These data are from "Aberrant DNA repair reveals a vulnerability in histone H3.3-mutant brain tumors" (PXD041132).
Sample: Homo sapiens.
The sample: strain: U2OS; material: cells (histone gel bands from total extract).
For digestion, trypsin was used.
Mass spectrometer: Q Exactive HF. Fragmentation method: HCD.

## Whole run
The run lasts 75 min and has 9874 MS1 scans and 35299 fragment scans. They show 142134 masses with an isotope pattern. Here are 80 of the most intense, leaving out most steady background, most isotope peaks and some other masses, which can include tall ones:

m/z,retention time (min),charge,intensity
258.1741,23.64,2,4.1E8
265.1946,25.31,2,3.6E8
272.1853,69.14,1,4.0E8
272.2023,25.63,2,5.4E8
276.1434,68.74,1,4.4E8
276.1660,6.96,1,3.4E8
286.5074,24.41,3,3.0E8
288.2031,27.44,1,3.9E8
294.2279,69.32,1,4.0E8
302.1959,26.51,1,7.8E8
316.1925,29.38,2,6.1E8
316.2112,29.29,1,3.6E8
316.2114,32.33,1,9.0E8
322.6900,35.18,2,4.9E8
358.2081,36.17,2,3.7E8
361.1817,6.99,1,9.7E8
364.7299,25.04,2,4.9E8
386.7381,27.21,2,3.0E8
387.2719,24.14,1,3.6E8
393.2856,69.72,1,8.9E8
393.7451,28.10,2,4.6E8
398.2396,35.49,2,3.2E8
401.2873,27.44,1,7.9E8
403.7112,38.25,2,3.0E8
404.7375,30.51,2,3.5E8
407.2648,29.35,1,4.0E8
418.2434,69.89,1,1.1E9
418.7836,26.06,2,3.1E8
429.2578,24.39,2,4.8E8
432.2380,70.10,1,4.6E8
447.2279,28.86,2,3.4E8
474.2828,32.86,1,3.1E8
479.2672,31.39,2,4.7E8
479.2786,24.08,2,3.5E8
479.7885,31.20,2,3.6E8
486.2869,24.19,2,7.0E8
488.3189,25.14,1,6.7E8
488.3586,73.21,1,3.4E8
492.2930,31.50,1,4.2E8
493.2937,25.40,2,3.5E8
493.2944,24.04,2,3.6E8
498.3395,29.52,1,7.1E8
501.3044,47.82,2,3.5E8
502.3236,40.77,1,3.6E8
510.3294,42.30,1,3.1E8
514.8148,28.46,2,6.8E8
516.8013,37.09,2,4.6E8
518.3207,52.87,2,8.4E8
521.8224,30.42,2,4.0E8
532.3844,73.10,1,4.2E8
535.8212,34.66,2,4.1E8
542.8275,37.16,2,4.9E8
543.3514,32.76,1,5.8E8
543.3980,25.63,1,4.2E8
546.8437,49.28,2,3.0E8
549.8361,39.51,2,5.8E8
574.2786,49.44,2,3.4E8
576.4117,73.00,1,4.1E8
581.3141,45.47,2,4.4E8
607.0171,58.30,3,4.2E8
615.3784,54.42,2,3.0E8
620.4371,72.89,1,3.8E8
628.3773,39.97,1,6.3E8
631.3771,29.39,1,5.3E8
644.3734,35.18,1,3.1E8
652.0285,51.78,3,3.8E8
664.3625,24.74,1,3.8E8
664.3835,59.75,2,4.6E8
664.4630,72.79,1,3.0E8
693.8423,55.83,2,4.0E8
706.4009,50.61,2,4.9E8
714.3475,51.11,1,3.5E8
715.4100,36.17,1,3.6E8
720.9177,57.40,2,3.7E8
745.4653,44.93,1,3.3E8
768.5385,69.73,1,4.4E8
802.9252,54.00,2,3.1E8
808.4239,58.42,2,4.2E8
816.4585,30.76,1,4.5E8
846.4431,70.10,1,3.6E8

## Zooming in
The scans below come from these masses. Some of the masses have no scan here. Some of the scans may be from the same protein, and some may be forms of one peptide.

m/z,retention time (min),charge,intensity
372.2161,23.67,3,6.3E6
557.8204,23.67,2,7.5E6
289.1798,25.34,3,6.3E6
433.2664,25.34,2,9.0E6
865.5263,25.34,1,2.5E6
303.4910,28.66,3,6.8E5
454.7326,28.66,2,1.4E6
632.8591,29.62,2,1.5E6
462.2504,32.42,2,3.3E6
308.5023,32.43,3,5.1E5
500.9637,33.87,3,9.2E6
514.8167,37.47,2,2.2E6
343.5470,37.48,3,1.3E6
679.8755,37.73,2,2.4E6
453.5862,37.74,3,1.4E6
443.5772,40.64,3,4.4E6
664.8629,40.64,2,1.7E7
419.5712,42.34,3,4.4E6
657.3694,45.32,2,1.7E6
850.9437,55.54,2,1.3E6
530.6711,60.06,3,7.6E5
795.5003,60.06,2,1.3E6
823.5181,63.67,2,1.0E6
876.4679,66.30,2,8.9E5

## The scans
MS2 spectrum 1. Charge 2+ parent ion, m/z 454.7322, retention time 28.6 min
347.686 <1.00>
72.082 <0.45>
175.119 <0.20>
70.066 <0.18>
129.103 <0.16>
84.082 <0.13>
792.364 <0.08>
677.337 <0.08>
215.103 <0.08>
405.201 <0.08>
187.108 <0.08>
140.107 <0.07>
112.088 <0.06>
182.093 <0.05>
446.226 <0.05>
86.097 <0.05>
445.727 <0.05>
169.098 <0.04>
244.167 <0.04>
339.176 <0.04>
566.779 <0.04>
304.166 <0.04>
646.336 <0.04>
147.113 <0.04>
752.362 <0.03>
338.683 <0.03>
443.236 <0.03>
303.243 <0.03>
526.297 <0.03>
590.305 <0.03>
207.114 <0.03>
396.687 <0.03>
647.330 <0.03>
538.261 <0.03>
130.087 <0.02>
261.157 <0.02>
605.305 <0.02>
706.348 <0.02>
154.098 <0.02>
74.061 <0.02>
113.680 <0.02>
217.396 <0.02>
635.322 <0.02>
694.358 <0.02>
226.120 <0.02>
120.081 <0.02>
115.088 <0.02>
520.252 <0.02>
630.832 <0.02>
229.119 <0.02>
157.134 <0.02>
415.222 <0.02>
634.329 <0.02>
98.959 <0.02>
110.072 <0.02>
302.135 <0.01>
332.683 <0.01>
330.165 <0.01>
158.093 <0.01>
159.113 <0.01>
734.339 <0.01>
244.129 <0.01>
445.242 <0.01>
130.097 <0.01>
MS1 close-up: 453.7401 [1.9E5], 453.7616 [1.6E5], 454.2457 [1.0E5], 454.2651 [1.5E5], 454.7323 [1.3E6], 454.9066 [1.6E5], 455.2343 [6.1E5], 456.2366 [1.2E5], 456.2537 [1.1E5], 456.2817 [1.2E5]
Peaks accounted for: y1 +R = 175.119 | y2 +E = 304.166 | y5 +SFR = 694.358 | y5++ = 347.686 | y6++ +D = 405.201 | b2 +VD = 215.103 | b3 +S = 302.135 | b5 +FR = 605.305 | y1-NH3 = 158.093 | y3-NH3 = 443.236 | y4-NH3 = 590.305 | y5-NH3 = 677.337 | y5-H2O++ = 338.683 | y5-NH3++ = 339.176 | y6-NH3 = 792.364 | y6-NH3++ = 396.687 | a2 = 187.108 | parent-H2O++ = 445.727 | int. SFRE = 520.252 | V immonium = 72.082 | R-NH3 immonium = 112.088 | F immonium = 120.081 | parent-H2O++ isotope = 446.226
Candidate peptides:
1. VDSFRER [highly likely, 95%]
Protein: Proteasome activator complex subunit 3 (PSME3, P61289)

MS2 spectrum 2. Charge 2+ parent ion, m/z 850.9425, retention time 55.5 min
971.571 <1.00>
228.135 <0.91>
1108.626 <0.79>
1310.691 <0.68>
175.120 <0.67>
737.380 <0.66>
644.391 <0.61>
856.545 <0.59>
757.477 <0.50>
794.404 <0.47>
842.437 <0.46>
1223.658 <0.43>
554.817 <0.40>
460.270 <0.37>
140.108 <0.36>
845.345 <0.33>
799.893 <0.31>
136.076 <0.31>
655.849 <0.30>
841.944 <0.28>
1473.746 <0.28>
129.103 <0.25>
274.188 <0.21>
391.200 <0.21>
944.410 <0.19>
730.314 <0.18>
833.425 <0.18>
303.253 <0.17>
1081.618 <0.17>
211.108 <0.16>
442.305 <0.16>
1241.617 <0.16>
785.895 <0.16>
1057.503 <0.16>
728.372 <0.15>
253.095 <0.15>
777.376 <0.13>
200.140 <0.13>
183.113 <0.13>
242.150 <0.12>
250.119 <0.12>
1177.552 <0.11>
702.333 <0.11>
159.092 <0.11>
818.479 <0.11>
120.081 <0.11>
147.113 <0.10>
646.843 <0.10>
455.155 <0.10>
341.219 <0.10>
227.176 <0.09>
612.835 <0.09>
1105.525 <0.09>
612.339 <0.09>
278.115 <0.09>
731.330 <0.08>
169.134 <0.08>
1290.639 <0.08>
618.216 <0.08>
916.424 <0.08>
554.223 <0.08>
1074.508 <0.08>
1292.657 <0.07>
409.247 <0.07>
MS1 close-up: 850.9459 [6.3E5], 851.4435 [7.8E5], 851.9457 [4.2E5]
Peaks accounted for: y1 +R = 175.120 | y2 +V = 274.188 | y3 +W = 460.270 | y4 +K(+56.03) = 644.391 | y5 +I = 757.477 | y6 +V = 856.545 | y7 +D = 971.571 | y8 +H = 1108.626 | y8++ = 554.817 | y9 +D = 1223.658 | y9++ = 612.339 | y10 +S = 1310.691 | y10++ = 655.849 | y11 +Y = 1473.746 | y11++ = 737.380 | y12++ +N = 794.404 | b2 +LN = 228.135 | b3 +Y = 391.200 | b6 +SDH = 730.314 | b7 +D = 845.345 | b8 +V = 944.410 | b9 +I = 1057.503 | b10 +K(+56.03) = 1241.617 | y10-H2O++ = 646.843 | y11-H2O++ = 728.372 | y12-NH3++ = 785.895 | b2-NH3 = 211.108 | a2 = 200.140 | a8 = 916.424 | parent-H2O++ = 841.944 | parent-NH3++ = 842.437 | int. NY-CO = 250.119 | int. DH = 253.095 | int. NY = 278.115 | int. SDHD = 455.155 | Y immonium = 136.076 | W immonium = 159.092 | y9++ isotope = 612.835
Candidate peptides:
1. LNYSDHDVIK(+56.03)WVR [highly likely, 90%]
Protein: AP-2 complex subunit mu (AP2M1, Q96CW1)

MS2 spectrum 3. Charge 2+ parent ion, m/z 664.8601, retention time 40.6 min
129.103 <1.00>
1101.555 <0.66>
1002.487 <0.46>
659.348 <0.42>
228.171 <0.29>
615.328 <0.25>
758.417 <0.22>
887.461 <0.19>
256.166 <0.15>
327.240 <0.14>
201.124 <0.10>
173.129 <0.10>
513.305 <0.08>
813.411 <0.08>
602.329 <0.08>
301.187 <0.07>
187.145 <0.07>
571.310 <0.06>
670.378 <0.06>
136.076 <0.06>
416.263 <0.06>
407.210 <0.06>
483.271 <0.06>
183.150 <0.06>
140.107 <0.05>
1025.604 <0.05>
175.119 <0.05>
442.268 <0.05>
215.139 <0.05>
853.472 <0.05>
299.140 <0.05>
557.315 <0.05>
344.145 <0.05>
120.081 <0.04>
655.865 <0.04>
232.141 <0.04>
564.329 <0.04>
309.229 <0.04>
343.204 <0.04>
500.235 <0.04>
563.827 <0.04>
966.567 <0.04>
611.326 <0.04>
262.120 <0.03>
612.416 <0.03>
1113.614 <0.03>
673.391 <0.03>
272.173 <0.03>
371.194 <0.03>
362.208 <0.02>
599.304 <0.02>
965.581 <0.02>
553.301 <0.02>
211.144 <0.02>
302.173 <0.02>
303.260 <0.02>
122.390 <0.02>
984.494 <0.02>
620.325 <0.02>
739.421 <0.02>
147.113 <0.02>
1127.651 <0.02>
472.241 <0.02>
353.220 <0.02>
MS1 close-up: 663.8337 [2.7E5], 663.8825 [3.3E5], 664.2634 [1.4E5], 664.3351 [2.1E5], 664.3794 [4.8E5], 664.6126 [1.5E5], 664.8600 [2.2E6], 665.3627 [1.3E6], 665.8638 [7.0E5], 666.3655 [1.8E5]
Peaks accounted for: y1 +R = 175.119 | y2 +G = 232.141 | y4 +AL = 416.263 | y6 +GE = 602.329 | y7 +G = 659.348 | y8 +V = 758.417 | y9 +E = 887.461 | y10 +D = 1002.487 | y11 +V = 1101.555 | y12++ +K = 615.328 | b2 +VK = 228.171 | b3 +V = 327.240 | b4 +D = 442.268 | b5 +E = 571.310 | b6 +V = 670.378 | b10 = 984.494 | b2-NH3 = 211.144 | b3-H2O = 309.229 | b5-H2O = 553.301 | int. VDE = 344.145 | int. GEAL = 371.194 | int. KVDE = 472.241
Candidate peptides:
1. VKVDEVGGEALGR [almost certain, 99%]
Protein: Hemoglobin fetal subunit beta (P02081, Bos taurus) (or a close relative), a common contaminant

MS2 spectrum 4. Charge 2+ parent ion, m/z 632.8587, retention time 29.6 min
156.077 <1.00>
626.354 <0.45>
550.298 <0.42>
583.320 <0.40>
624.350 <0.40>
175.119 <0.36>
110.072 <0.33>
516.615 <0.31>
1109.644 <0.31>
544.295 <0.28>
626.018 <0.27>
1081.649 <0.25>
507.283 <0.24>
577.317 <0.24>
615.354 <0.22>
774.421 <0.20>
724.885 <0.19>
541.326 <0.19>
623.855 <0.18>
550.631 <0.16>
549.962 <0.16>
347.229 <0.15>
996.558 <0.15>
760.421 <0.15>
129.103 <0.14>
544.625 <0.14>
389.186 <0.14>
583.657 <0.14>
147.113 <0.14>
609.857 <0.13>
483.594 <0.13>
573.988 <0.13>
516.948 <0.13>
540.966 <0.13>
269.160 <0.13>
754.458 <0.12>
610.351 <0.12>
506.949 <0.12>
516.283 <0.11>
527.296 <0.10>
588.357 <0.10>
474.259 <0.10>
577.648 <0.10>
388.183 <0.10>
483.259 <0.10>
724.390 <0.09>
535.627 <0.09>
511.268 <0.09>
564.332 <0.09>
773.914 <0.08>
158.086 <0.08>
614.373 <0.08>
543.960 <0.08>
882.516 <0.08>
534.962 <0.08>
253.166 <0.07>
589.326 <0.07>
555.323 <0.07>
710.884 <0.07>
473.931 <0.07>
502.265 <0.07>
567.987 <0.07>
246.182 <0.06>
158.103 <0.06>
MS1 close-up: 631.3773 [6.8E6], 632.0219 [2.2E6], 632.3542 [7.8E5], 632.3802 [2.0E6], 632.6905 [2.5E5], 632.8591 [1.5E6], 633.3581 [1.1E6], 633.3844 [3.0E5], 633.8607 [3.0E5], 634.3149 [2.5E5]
Peaks accounted for: y1 +H = 156.077 | y2 +L = 269.160 | y4 +QN = 511.268 | b4 = 527.296 | b5 +V = 626.354 | b6 +K = 754.458 | b7 +Q = 882.516 | b8 +N = 996.558 | b9 +L = 1109.644 | b9++ = 555.323 | b2-NH3 = 253.166 | a9 = 1081.649 | parent-H2O++ = 623.855 | parent-NH3++ = 624.350 | H immonium = 110.072
Candidate peptides:
1. LRQEVKQNLH [almost certain, 99%]
Protein: Mitochondrial import receptor subunit TOM34 (TOMM34, Q15785)

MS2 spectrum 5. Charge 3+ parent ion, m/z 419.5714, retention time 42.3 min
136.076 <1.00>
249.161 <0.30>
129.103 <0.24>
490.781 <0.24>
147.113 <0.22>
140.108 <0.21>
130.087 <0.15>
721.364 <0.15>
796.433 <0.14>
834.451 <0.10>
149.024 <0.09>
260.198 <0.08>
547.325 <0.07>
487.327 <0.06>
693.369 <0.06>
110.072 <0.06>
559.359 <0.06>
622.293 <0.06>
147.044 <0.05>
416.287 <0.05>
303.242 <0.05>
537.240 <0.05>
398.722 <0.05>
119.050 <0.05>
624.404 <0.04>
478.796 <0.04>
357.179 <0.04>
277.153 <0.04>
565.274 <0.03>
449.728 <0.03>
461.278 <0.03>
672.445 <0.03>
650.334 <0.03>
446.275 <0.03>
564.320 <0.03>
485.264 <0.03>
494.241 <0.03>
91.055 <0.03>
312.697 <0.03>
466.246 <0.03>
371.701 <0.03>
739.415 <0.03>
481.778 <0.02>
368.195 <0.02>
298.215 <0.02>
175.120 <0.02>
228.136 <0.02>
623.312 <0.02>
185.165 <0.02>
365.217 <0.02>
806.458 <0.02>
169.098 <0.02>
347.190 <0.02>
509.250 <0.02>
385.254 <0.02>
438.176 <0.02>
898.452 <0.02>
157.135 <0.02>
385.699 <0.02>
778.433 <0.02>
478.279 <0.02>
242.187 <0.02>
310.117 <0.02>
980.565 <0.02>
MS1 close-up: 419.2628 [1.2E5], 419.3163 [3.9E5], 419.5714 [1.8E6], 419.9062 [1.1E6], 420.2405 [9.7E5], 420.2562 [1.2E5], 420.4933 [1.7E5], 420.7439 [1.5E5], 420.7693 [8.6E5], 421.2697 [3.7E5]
Peaks accounted for: nothing assigned
Candidate peptides: no peptide assigned

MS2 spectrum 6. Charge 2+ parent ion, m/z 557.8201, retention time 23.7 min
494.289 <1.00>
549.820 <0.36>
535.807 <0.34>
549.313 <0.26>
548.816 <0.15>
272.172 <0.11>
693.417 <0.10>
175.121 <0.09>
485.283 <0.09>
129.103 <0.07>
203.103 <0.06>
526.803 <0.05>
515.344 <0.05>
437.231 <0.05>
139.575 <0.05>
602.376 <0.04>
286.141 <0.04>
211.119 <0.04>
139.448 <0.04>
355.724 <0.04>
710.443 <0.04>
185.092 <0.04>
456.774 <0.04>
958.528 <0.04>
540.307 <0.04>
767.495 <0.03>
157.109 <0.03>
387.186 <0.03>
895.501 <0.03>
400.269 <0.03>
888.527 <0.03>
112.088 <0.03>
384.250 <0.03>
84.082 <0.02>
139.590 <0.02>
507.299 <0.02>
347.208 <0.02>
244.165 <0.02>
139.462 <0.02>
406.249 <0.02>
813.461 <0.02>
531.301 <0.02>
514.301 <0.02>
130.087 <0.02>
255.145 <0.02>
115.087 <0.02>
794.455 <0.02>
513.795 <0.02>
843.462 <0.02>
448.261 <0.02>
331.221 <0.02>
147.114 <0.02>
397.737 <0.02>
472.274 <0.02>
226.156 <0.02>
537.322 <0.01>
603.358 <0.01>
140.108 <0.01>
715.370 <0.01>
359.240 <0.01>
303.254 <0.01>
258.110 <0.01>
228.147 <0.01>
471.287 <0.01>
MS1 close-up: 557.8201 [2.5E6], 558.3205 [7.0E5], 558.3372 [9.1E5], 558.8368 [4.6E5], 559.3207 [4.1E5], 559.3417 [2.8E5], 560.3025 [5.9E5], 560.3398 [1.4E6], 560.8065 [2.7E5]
Peaks accounted for: y1 +R = 175.121 | y2 +P = 272.172 | y3 +K = 400.269 | y6 +PGR = 710.443 | y6++ = 355.724 | y7++ +T = 406.249 | y8++ +T = 456.774 | y9++ +T = 507.299 | b2 +TT = 203.103 | b7 = 715.370 | b8 +K = 843.462 | y1-H2O = 157.109 | y2-NH3 = 255.145 | y6-NH3 = 693.417 | y6-NH3++ = 347.208 | y7-NH3 = 794.455 | y7-NH3++ = 397.737 | y8-NH3 = 895.501 | y8-NH3++ = 448.261 | b2-H2O = 185.092 | b3-H2O = 286.141 | b4-H2O = 387.186 | parent-H2O++ = 548.816 | parent-NH3++ = 549.313 | K-NH3 immonium = 84.082 | R-NH3 immonium = 112.088
Candidate peptides:
1. TTTTPGRKPR [almost certain, 99%]
Protein: High mobility group protein HMG-I/HMG-Y (HMGA1, P17096)

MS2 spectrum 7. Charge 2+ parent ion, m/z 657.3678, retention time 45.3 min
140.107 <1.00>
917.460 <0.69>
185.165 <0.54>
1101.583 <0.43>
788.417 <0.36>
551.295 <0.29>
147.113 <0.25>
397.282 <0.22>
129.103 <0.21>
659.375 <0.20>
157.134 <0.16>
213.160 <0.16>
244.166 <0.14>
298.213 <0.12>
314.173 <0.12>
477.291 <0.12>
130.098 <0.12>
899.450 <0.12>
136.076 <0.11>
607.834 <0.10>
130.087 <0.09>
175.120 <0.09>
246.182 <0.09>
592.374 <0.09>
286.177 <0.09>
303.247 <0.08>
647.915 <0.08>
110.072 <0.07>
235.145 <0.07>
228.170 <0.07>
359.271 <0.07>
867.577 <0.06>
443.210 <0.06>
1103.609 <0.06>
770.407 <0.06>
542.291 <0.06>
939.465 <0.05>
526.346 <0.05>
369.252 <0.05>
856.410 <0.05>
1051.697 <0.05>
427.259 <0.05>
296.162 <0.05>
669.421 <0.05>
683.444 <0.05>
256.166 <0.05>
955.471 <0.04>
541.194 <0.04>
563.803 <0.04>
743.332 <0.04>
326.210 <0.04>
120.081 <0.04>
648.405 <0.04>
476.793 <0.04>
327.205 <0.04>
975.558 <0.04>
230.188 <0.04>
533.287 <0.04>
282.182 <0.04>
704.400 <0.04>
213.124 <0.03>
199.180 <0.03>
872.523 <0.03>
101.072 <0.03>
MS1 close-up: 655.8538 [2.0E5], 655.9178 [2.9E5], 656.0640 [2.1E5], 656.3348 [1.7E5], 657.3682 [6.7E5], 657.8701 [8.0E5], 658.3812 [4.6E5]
Peaks accounted for: y1 +K = 147.113 | y2 +V = 246.182 | y3 +L = 359.271 | y6 +GNE = 659.375 | y7 +E = 788.417 | y8 +E = 917.460 | y9 +K(+56.03) = 1101.583 | y9++ = 551.295 | y10++ +L = 607.834 | b2 +VL = 213.160 | b3 +K(+56.03) = 397.282 | b8 = 955.471 | y1-H2O = 129.103 | y1-NH3 = 130.087 | y2-H2O = 228.170 | y7-H2O = 770.407 | y8-H2O = 899.450 | y9-H2O++ = 542.291 | a2 = 185.165 | int. K(+56.03)E-CO = 286.177 | int. K(+56.03)E-H2O = 296.162 | int. LK(+56.03) = 298.213 | int. K(+56.03)E = 314.173 | int. LK(+56.03)E = 427.259
Candidate peptides:
1. VLK(+56.03)EEGNELVK [highly likely, 90%]
Protein: Mitochondrial import receptor subunit TOM34 (TOMM34, Q15785)

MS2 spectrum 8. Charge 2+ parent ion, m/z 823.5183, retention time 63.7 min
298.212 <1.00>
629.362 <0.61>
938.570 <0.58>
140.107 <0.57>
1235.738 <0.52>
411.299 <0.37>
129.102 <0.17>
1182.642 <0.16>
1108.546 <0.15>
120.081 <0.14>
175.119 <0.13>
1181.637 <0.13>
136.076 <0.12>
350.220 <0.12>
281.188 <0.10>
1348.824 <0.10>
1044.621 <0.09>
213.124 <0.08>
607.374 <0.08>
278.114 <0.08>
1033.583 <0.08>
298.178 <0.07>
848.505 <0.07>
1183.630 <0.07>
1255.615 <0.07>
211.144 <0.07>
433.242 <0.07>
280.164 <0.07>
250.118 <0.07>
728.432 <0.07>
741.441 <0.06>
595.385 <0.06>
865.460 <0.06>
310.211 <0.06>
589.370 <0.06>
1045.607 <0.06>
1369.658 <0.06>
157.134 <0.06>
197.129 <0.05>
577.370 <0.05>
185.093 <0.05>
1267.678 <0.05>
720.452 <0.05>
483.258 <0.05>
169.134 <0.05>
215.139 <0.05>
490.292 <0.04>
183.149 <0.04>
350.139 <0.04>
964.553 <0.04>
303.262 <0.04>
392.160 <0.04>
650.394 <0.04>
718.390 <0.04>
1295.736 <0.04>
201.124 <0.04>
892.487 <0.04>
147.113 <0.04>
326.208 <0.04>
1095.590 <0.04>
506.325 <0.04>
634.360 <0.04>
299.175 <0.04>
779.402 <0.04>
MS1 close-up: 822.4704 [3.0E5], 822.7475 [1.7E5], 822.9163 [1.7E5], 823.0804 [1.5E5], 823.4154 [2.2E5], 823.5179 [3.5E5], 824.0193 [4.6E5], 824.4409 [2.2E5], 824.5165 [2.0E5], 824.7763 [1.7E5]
Peaks accounted for: y1 +K = 147.113 | y4 +SAQ = 433.242 | y6 +PV = 629.362 | y7 +V = 728.432 | y9 +PL = 938.570 | y12 +PSI = 1235.738 | y13 +L = 1348.824 | b2 +LK(+56.03) = 298.212 | b3 +L = 411.299 | b5 +PS = 595.385 | y1-H2O = 129.102 | b2-NH3 = 281.188 | b5-H2O = 577.370 | int. VP-CO = 169.134 | int. LP-CO = 183.149 | int. PS = 185.093 | int. VP = 197.129 | int. SI = 201.124 | int. LP = 211.144 | int. LPS-H2O = 280.164 | int. LPS = 298.178 | int. PLV = 310.211 | int. PVSAQ = 483.258
Candidate peptides:
1. LK(+56.03)LPSIPLVPVSAQK [highly likely, 90%]
Protein: Mitochondrial import receptor subunit TOM34 (TOMM34, Q15785)

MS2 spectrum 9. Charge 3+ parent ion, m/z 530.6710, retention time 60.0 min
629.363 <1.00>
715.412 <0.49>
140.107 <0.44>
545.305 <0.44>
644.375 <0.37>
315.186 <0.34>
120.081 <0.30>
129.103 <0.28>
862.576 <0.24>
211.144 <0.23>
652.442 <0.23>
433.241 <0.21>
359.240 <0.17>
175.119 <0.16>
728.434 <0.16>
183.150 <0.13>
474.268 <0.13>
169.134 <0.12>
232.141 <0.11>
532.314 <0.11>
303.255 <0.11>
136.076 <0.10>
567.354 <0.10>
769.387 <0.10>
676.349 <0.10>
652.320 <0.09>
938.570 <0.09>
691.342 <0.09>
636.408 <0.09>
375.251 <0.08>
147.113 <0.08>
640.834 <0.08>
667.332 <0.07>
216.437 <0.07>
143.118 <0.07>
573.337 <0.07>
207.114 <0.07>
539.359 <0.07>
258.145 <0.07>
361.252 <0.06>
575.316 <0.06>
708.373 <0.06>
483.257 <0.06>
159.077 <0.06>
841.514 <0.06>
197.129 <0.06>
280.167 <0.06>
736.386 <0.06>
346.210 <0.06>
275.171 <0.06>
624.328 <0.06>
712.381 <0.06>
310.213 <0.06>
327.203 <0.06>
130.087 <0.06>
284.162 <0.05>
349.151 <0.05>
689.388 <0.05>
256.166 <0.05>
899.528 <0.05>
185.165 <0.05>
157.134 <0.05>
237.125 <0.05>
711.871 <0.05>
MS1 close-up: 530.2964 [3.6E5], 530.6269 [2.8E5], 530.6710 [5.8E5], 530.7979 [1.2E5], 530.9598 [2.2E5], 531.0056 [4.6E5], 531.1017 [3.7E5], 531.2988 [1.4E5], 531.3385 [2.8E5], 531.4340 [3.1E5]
Against scan 8, the neutral mass is about 56.03 Da lighter. Recurring here: that scan's y1, y4, y6, y7 and y9. Moved by the same mass: scan 8's b5 to 539.359.
Peaks accounted for: y1 +K = 147.113 | y2 +Q = 275.171 | y3 +A = 346.210 | y4 +S = 433.241 | y5 +V = 532.314 | y6 +P = 629.363 | y6++ = 315.186 | y7 +V = 728.434 | y8 +L = 841.514 | y9 +P = 938.570 | b5 = 539.359 | b6 +I = 652.442 | b7++ +P = 375.251 | b8 +L = 862.576 | y1-H2O = 129.103 | y1-NH3 = 130.087 | y2-NH3 = 258.145 | b3-H2O++ = 169.134 | int. PVS = 284.162 | int. PLV = 310.213 | int. PVSAQ = 483.257
Candidate peptides:
1. LKLPSIPLVPVSAQK [almost certain, 99%]
Protein: Mitochondrial import receptor subunit TOM34 (TOMM34, Q15785)

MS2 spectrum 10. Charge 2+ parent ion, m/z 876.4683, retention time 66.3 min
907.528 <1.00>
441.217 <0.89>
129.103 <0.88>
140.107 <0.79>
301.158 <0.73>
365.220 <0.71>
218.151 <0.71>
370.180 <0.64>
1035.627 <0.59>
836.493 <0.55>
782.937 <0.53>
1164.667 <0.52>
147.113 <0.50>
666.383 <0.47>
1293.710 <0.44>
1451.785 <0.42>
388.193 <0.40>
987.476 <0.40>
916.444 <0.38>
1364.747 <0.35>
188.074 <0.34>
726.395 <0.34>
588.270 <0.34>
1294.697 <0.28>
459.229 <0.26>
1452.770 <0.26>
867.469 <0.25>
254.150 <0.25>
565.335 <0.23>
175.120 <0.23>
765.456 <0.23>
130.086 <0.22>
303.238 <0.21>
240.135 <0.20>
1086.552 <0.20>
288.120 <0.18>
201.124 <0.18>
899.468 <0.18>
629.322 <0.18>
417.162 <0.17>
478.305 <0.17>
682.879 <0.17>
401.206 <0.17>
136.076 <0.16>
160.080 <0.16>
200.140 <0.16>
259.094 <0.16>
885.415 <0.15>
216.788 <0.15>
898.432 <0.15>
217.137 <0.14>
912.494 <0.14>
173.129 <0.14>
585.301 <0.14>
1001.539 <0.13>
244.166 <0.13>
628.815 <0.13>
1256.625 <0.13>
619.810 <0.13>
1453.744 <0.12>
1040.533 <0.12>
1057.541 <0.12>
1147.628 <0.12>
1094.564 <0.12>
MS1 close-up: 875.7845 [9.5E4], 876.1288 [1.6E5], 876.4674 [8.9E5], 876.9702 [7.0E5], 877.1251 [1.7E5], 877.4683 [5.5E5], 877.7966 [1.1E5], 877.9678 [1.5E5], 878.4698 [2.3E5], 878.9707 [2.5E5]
Peaks accounted for: nothing assigned
Candidate peptides: no confident match

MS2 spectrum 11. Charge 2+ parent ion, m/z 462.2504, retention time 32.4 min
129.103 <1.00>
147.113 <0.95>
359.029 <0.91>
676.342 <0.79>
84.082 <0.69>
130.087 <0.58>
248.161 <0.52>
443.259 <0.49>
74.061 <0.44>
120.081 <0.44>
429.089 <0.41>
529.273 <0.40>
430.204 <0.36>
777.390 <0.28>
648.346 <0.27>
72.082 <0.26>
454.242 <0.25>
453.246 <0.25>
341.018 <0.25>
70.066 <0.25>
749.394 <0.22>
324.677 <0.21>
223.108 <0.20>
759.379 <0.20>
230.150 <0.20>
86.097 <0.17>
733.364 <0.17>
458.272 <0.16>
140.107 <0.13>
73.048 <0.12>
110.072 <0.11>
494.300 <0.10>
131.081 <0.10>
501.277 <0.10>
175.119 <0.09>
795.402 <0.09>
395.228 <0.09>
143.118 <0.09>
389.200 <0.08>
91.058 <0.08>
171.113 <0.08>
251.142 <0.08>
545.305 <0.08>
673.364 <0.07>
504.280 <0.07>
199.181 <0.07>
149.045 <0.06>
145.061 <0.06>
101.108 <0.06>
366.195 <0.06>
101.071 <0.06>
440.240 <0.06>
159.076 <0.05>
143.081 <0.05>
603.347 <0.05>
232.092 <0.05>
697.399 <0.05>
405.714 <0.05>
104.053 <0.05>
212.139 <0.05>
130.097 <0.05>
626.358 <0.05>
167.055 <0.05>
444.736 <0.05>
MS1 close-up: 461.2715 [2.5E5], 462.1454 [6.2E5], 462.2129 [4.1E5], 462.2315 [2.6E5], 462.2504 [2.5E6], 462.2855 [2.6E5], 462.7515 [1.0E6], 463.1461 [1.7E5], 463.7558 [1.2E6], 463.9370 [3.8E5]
Peaks accounted for: y1 +K = 147.113 | y2 +T = 248.161 | y3 +F = 395.228 | y4 +V = 494.300 | b2 +SA = 159.076 | b4 +RD = 430.204 | b5 +V = 529.273 | b6 +F = 676.342 | b7 +T = 777.390 | b7++ = 389.200 | y1-H2O = 129.103 | y1-NH3 = 130.087 | y2-H2O = 230.150 | b7-H2O = 759.379 | a2 = 131.081 | a5 = 501.277 | a6 = 648.346 | a7 = 749.394 | parent-H2O++ = 453.246 | V immonium = 72.082 | T immonium = 74.061 | K-NH3 immonium = 84.082 | K immonium = 101.108 | F immonium = 120.081
Candidate peptides:
1. SARDVFTK [almost certain, 99%]
Protein: Non-selective voltage-gated ion channel VDAC1 (VDAC1, P21796)

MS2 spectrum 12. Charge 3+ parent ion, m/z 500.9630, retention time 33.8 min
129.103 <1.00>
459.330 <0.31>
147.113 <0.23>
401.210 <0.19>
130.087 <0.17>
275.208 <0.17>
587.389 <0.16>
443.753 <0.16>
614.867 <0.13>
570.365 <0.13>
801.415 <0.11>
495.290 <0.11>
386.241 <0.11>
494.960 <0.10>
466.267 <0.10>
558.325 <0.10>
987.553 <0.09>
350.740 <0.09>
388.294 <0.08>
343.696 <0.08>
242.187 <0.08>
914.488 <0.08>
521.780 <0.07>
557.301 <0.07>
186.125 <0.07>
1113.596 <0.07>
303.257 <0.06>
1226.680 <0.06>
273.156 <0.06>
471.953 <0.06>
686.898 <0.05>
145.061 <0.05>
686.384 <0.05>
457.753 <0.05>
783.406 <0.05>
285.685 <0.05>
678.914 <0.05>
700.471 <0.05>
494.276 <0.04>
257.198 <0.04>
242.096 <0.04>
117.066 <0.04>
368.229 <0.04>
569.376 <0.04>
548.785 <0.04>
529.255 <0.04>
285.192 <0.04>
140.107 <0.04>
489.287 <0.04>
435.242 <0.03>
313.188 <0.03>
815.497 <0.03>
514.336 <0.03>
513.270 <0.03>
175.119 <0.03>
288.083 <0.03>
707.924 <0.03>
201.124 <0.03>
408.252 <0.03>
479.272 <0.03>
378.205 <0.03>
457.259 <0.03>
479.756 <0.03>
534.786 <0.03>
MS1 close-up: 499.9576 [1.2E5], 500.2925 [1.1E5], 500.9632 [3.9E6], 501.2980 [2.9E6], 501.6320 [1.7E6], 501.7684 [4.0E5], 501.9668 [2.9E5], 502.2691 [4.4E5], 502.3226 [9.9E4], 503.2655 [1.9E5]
Peaks accounted for: nothing assigned
Candidate peptides: no peptide assigned

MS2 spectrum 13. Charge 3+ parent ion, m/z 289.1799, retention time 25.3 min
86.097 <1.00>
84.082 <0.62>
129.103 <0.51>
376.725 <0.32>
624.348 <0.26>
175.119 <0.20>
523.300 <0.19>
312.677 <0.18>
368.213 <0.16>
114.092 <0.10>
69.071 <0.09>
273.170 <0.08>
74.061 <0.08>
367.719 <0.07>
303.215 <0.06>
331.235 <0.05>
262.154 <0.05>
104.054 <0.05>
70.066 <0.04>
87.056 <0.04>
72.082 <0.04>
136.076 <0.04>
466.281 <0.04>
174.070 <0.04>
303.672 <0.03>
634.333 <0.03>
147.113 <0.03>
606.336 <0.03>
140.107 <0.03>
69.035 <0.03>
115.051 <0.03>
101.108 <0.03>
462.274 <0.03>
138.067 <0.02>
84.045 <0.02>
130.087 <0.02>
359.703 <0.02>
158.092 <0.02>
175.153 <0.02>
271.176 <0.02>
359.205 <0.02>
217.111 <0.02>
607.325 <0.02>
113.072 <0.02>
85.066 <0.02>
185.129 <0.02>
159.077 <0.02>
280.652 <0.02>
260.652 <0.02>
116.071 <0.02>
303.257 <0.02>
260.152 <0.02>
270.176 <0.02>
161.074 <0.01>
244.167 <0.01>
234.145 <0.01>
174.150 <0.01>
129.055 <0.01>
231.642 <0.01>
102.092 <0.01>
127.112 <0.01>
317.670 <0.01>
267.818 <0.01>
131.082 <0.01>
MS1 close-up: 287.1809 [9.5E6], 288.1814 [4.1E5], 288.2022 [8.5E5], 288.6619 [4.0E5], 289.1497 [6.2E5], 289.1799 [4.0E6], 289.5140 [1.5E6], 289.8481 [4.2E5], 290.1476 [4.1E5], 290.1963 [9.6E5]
Peaks accounted for: y1 +R = 175.119 | y2 +K = 303.215 | y3 +Y = 466.281 | y4 +G = 523.300 | y4++ = 262.154 | y5 +T = 624.348 | y5++ = 312.677 | y6++ +K = 376.725 | y1-NH3 = 158.092 | y5-H2O = 606.336 | y5-NH3 = 607.325 | y5-H2O++ = 303.672 | y6-H2O++ = 367.719 | y6-NH3++ = 368.213 | int. TG-CO = 131.082 | int. TG = 159.077 | T immonium = 74.061 | K-NH3 immonium = 84.082 | L/I immonium = 86.097 | K immonium = 101.108 | Y immonium = 136.076
Candidate peptides:
1. IKTGYKR [almost certain, 99%]
Protein: Non-selective voltage-gated ion channel VDAC1 (VDAC1, P21796)

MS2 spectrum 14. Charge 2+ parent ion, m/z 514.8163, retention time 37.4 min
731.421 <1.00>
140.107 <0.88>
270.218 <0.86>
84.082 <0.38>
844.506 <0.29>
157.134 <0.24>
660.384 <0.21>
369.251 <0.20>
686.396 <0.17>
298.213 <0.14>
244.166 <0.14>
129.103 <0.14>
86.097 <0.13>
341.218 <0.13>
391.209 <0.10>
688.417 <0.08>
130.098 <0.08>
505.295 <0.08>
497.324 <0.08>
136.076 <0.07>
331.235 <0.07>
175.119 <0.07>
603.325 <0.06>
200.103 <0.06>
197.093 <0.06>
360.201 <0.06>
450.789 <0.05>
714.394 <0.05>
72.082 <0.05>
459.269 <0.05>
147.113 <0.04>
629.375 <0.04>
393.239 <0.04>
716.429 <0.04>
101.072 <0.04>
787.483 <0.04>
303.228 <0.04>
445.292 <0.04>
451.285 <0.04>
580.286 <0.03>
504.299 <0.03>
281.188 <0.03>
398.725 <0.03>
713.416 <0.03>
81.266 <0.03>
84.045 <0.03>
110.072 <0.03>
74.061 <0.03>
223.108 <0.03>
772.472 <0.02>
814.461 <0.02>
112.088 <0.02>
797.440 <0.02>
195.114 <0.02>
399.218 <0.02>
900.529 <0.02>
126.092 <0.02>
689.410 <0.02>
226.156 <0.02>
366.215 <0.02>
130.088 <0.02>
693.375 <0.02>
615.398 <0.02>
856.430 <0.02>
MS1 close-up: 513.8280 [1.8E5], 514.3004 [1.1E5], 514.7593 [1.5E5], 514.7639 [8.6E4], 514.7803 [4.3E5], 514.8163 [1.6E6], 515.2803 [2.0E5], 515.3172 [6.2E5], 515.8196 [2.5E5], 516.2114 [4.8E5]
Peaks accounted for: y1 +K = 147.113 | y2 +P = 244.166 | y3 +P = 341.218 | y4 +R = 497.324 | y5 +Y = 660.384 | y6 +A = 731.421 | y6++ = 366.215 | y7 +L = 844.506 | b2 +K(+56.03)L = 298.213 | b3 +A = 369.251 | b5 +YR = 688.417 | b6++ +P = 393.239 | y1-H2O = 129.103 | y1-NH3 = 130.088 | y2-H2O = 226.156 | y6-NH3 = 714.394 | b2-NH3 = 281.188 | a1 = 157.134 | a2 = 270.218 | int. PP = 195.114 | int. AYR = 391.209 | K-NH3 immonium = 84.082 | L/I immonium = 86.097 | R-NH3 immonium = 112.088 | Y immonium = 136.076
Candidate peptides:
1. K(+56.03)LAYRPPK [highly likely, 85%]
Protein: Cytochrome c1, heme protein, mitochondrial (CYC1, P08574)

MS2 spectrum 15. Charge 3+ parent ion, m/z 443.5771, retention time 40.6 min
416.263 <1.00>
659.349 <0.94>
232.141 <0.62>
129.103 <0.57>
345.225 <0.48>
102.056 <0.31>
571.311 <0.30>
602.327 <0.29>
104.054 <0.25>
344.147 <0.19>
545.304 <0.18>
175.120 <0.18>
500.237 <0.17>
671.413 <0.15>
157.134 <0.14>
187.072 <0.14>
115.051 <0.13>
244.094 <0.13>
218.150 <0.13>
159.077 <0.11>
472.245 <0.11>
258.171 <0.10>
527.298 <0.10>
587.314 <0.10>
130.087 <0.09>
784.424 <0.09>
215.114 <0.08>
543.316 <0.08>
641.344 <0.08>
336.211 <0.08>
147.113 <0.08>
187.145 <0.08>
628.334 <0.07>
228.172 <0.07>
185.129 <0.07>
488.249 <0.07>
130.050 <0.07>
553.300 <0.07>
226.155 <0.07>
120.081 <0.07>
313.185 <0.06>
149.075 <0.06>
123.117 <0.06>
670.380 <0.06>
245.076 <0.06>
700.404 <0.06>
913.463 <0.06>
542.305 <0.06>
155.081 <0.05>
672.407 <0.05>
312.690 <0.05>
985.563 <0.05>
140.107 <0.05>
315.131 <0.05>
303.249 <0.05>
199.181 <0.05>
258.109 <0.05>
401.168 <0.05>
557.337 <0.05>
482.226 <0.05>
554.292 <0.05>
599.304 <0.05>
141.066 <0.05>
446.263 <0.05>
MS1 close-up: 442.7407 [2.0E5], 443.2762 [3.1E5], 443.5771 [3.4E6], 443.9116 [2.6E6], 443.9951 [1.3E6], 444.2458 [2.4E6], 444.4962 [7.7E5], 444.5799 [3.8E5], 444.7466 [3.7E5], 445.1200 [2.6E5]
The same neutral mass as scan 3, in a different charge state and at about the same time. Shared peaks include that scan's b2, b5, b6, y1, y2, y4, y6 and y7.
Peaks accounted for: y1 +R = 175.120 | y2 +G = 232.141 | y3 +L = 345.225 | y4 +A = 416.263 | y5 +E = 545.304 | y6 +G = 602.327 | y7 +G = 659.349 | b2 +VK = 228.172 | b5 +VDE = 571.311 | b6 +V = 670.380 | b8 +GG = 784.424 | b9 +E = 913.463 | y2-NH3 = 215.114 | y5-H2O = 527.298 | y7-H2O = 641.344 | b5-H2O = 553.300 | a5 = 543.316 | int. GG = 115.051 | int. AL-CO = 157.134 | int. GE-CO = 159.077 | int. AL = 185.129 | int. GE = 187.072 | int. GGE = 244.094 | int. DE = 245.076 | int. GEA = 258.109 | int. GGEA = 315.131 | int. VDE = 344.147 | int. DEVG = 401.168 | int. KVDE = 472.245 | E immonium = 102.056
Candidate peptides:
1. VKVDEVGGEALGR [highly likely, 95%]
Protein: Hemoglobin fetal subunit beta (P02081, Bos taurus) (or a close relative), a common contaminant

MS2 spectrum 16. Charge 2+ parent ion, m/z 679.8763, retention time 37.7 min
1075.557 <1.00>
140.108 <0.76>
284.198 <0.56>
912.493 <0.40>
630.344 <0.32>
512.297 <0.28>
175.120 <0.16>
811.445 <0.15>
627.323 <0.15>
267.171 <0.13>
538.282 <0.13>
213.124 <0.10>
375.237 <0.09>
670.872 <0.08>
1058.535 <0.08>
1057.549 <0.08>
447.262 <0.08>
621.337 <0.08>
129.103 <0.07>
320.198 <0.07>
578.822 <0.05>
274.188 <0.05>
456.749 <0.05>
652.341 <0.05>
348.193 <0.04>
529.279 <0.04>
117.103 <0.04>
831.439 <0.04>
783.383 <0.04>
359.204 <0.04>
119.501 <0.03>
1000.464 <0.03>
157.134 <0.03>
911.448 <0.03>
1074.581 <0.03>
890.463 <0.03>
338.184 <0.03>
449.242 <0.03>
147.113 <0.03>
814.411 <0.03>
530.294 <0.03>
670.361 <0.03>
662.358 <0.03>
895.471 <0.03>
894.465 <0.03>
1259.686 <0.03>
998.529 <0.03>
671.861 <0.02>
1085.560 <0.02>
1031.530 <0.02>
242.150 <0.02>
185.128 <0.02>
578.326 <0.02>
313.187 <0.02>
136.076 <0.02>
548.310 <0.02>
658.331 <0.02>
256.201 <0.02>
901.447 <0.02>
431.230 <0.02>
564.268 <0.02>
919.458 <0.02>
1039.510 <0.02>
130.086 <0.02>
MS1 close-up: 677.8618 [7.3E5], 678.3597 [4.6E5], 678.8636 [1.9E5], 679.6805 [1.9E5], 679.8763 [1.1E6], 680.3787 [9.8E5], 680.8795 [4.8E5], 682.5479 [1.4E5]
Peaks accounted for: y1 +R = 175.120 | y2 +V = 274.188 | y3 +T = 375.237 | y4 +H = 512.297 | y5 +D = 627.323 | y6 +K(+56.03) = 811.445 | y7 +T = 912.493 | y7++ = 456.749 | y8 +Y = 1075.557 | y8++ = 538.282 | y9 +K(+56.03) = 1259.686 | y9++ = 630.344 | b2 +VK(+56.03) = 284.198 | b3 +Y = 447.262 | b4 +T = 548.310 | b8 = 1085.560 | y7-NH3 = 895.471 | y8-H2O = 1057.549 | y8-NH3 = 1058.535 | y8-H2O++ = 529.279 | y9-H2O++ = 621.337 | b2-NH3 = 267.171 | b4-H2O = 530.294 | a2 = 256.201 | parent-H2O++ = 670.872 | int. K(+56.03)Y-CO = 320.198 | int. HTV = 338.184 | int. K(+56.03)Y = 348.193 | int. K(+56.03)YT-H2O = 431.230 | int. K(+56.03)YT = 449.242 | int. YTK(+56.03)D = 564.268 | Y immonium = 136.076
Candidate peptides:
1. VK(+56.03)YTK(+56.03)DHTVR [highly likely, 90%]
Protein: Transcription intermediary factor 1-beta (TRIM28, Q13263)

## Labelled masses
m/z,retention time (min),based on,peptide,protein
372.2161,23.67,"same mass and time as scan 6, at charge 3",TTTTPGRKPR,HMGA1
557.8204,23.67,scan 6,TTTTPGRKPR,HMGA1
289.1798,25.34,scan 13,IKTGYKR,VDAC1
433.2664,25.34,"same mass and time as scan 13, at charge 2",IKTGYKR,VDAC1
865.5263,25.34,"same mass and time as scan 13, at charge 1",IKTGYKR,VDAC1
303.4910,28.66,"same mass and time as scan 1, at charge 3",VDSFRER,PSME3
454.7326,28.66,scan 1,VDSFRER,PSME3
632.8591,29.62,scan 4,LRQEVKQNLH,TOMM34
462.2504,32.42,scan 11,SARDVFTK,VDAC1
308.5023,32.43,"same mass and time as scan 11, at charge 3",SARDVFTK,VDAC1
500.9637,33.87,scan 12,unassigned,-
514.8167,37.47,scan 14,K(+56.03)LAYRPPK,CYC1
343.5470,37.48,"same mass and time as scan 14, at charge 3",K(+56.03)LAYRPPK,CYC1
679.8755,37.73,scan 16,VK(+56.03)YTK(+56.03)DHTVR,TRIM28
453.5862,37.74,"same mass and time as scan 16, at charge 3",VK(+56.03)YTK(+56.03)DHTVR,TRIM28
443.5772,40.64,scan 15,VKVDEVGGEALGR,"Hemoglobin fetal subunit beta (P02081) of Bos taurus (or a close relative), a contaminant"
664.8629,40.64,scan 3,VKVDEVGGEALGR,"Hemoglobin fetal subunit beta (P02081) of Bos taurus (or a close relative), a contaminant"
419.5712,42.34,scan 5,unassigned,-
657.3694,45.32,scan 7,VLK(+56.03)EEGNELVK,TOMM34
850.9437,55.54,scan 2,LNYSDHDVIK(+56.03)WVR,AP2M1
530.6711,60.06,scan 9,LKLPSIPLVPVSAQK,TOMM34
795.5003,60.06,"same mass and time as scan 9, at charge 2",LKLPSIPLVPVSAQK,TOMM34
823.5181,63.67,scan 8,LK(+56.03)LPSIPLVPVSAQK,TOMM34
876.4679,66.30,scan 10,unassigned,-

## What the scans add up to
- Scans 4, 7, 8 and 9: 3 peptides of Mitochondrial import receptor subunit TOM34 (TOMM34, Q15785). These scans cover residues 142-156, 195-205 and 300-309 of its 309 residues.
- Scans 11 and 13: 2 peptides of Non-selective voltage-gated ion channel VDAC1 (VDAC1, P21796). These scans cover residues 13-20 and 114-120 of its 283 residues.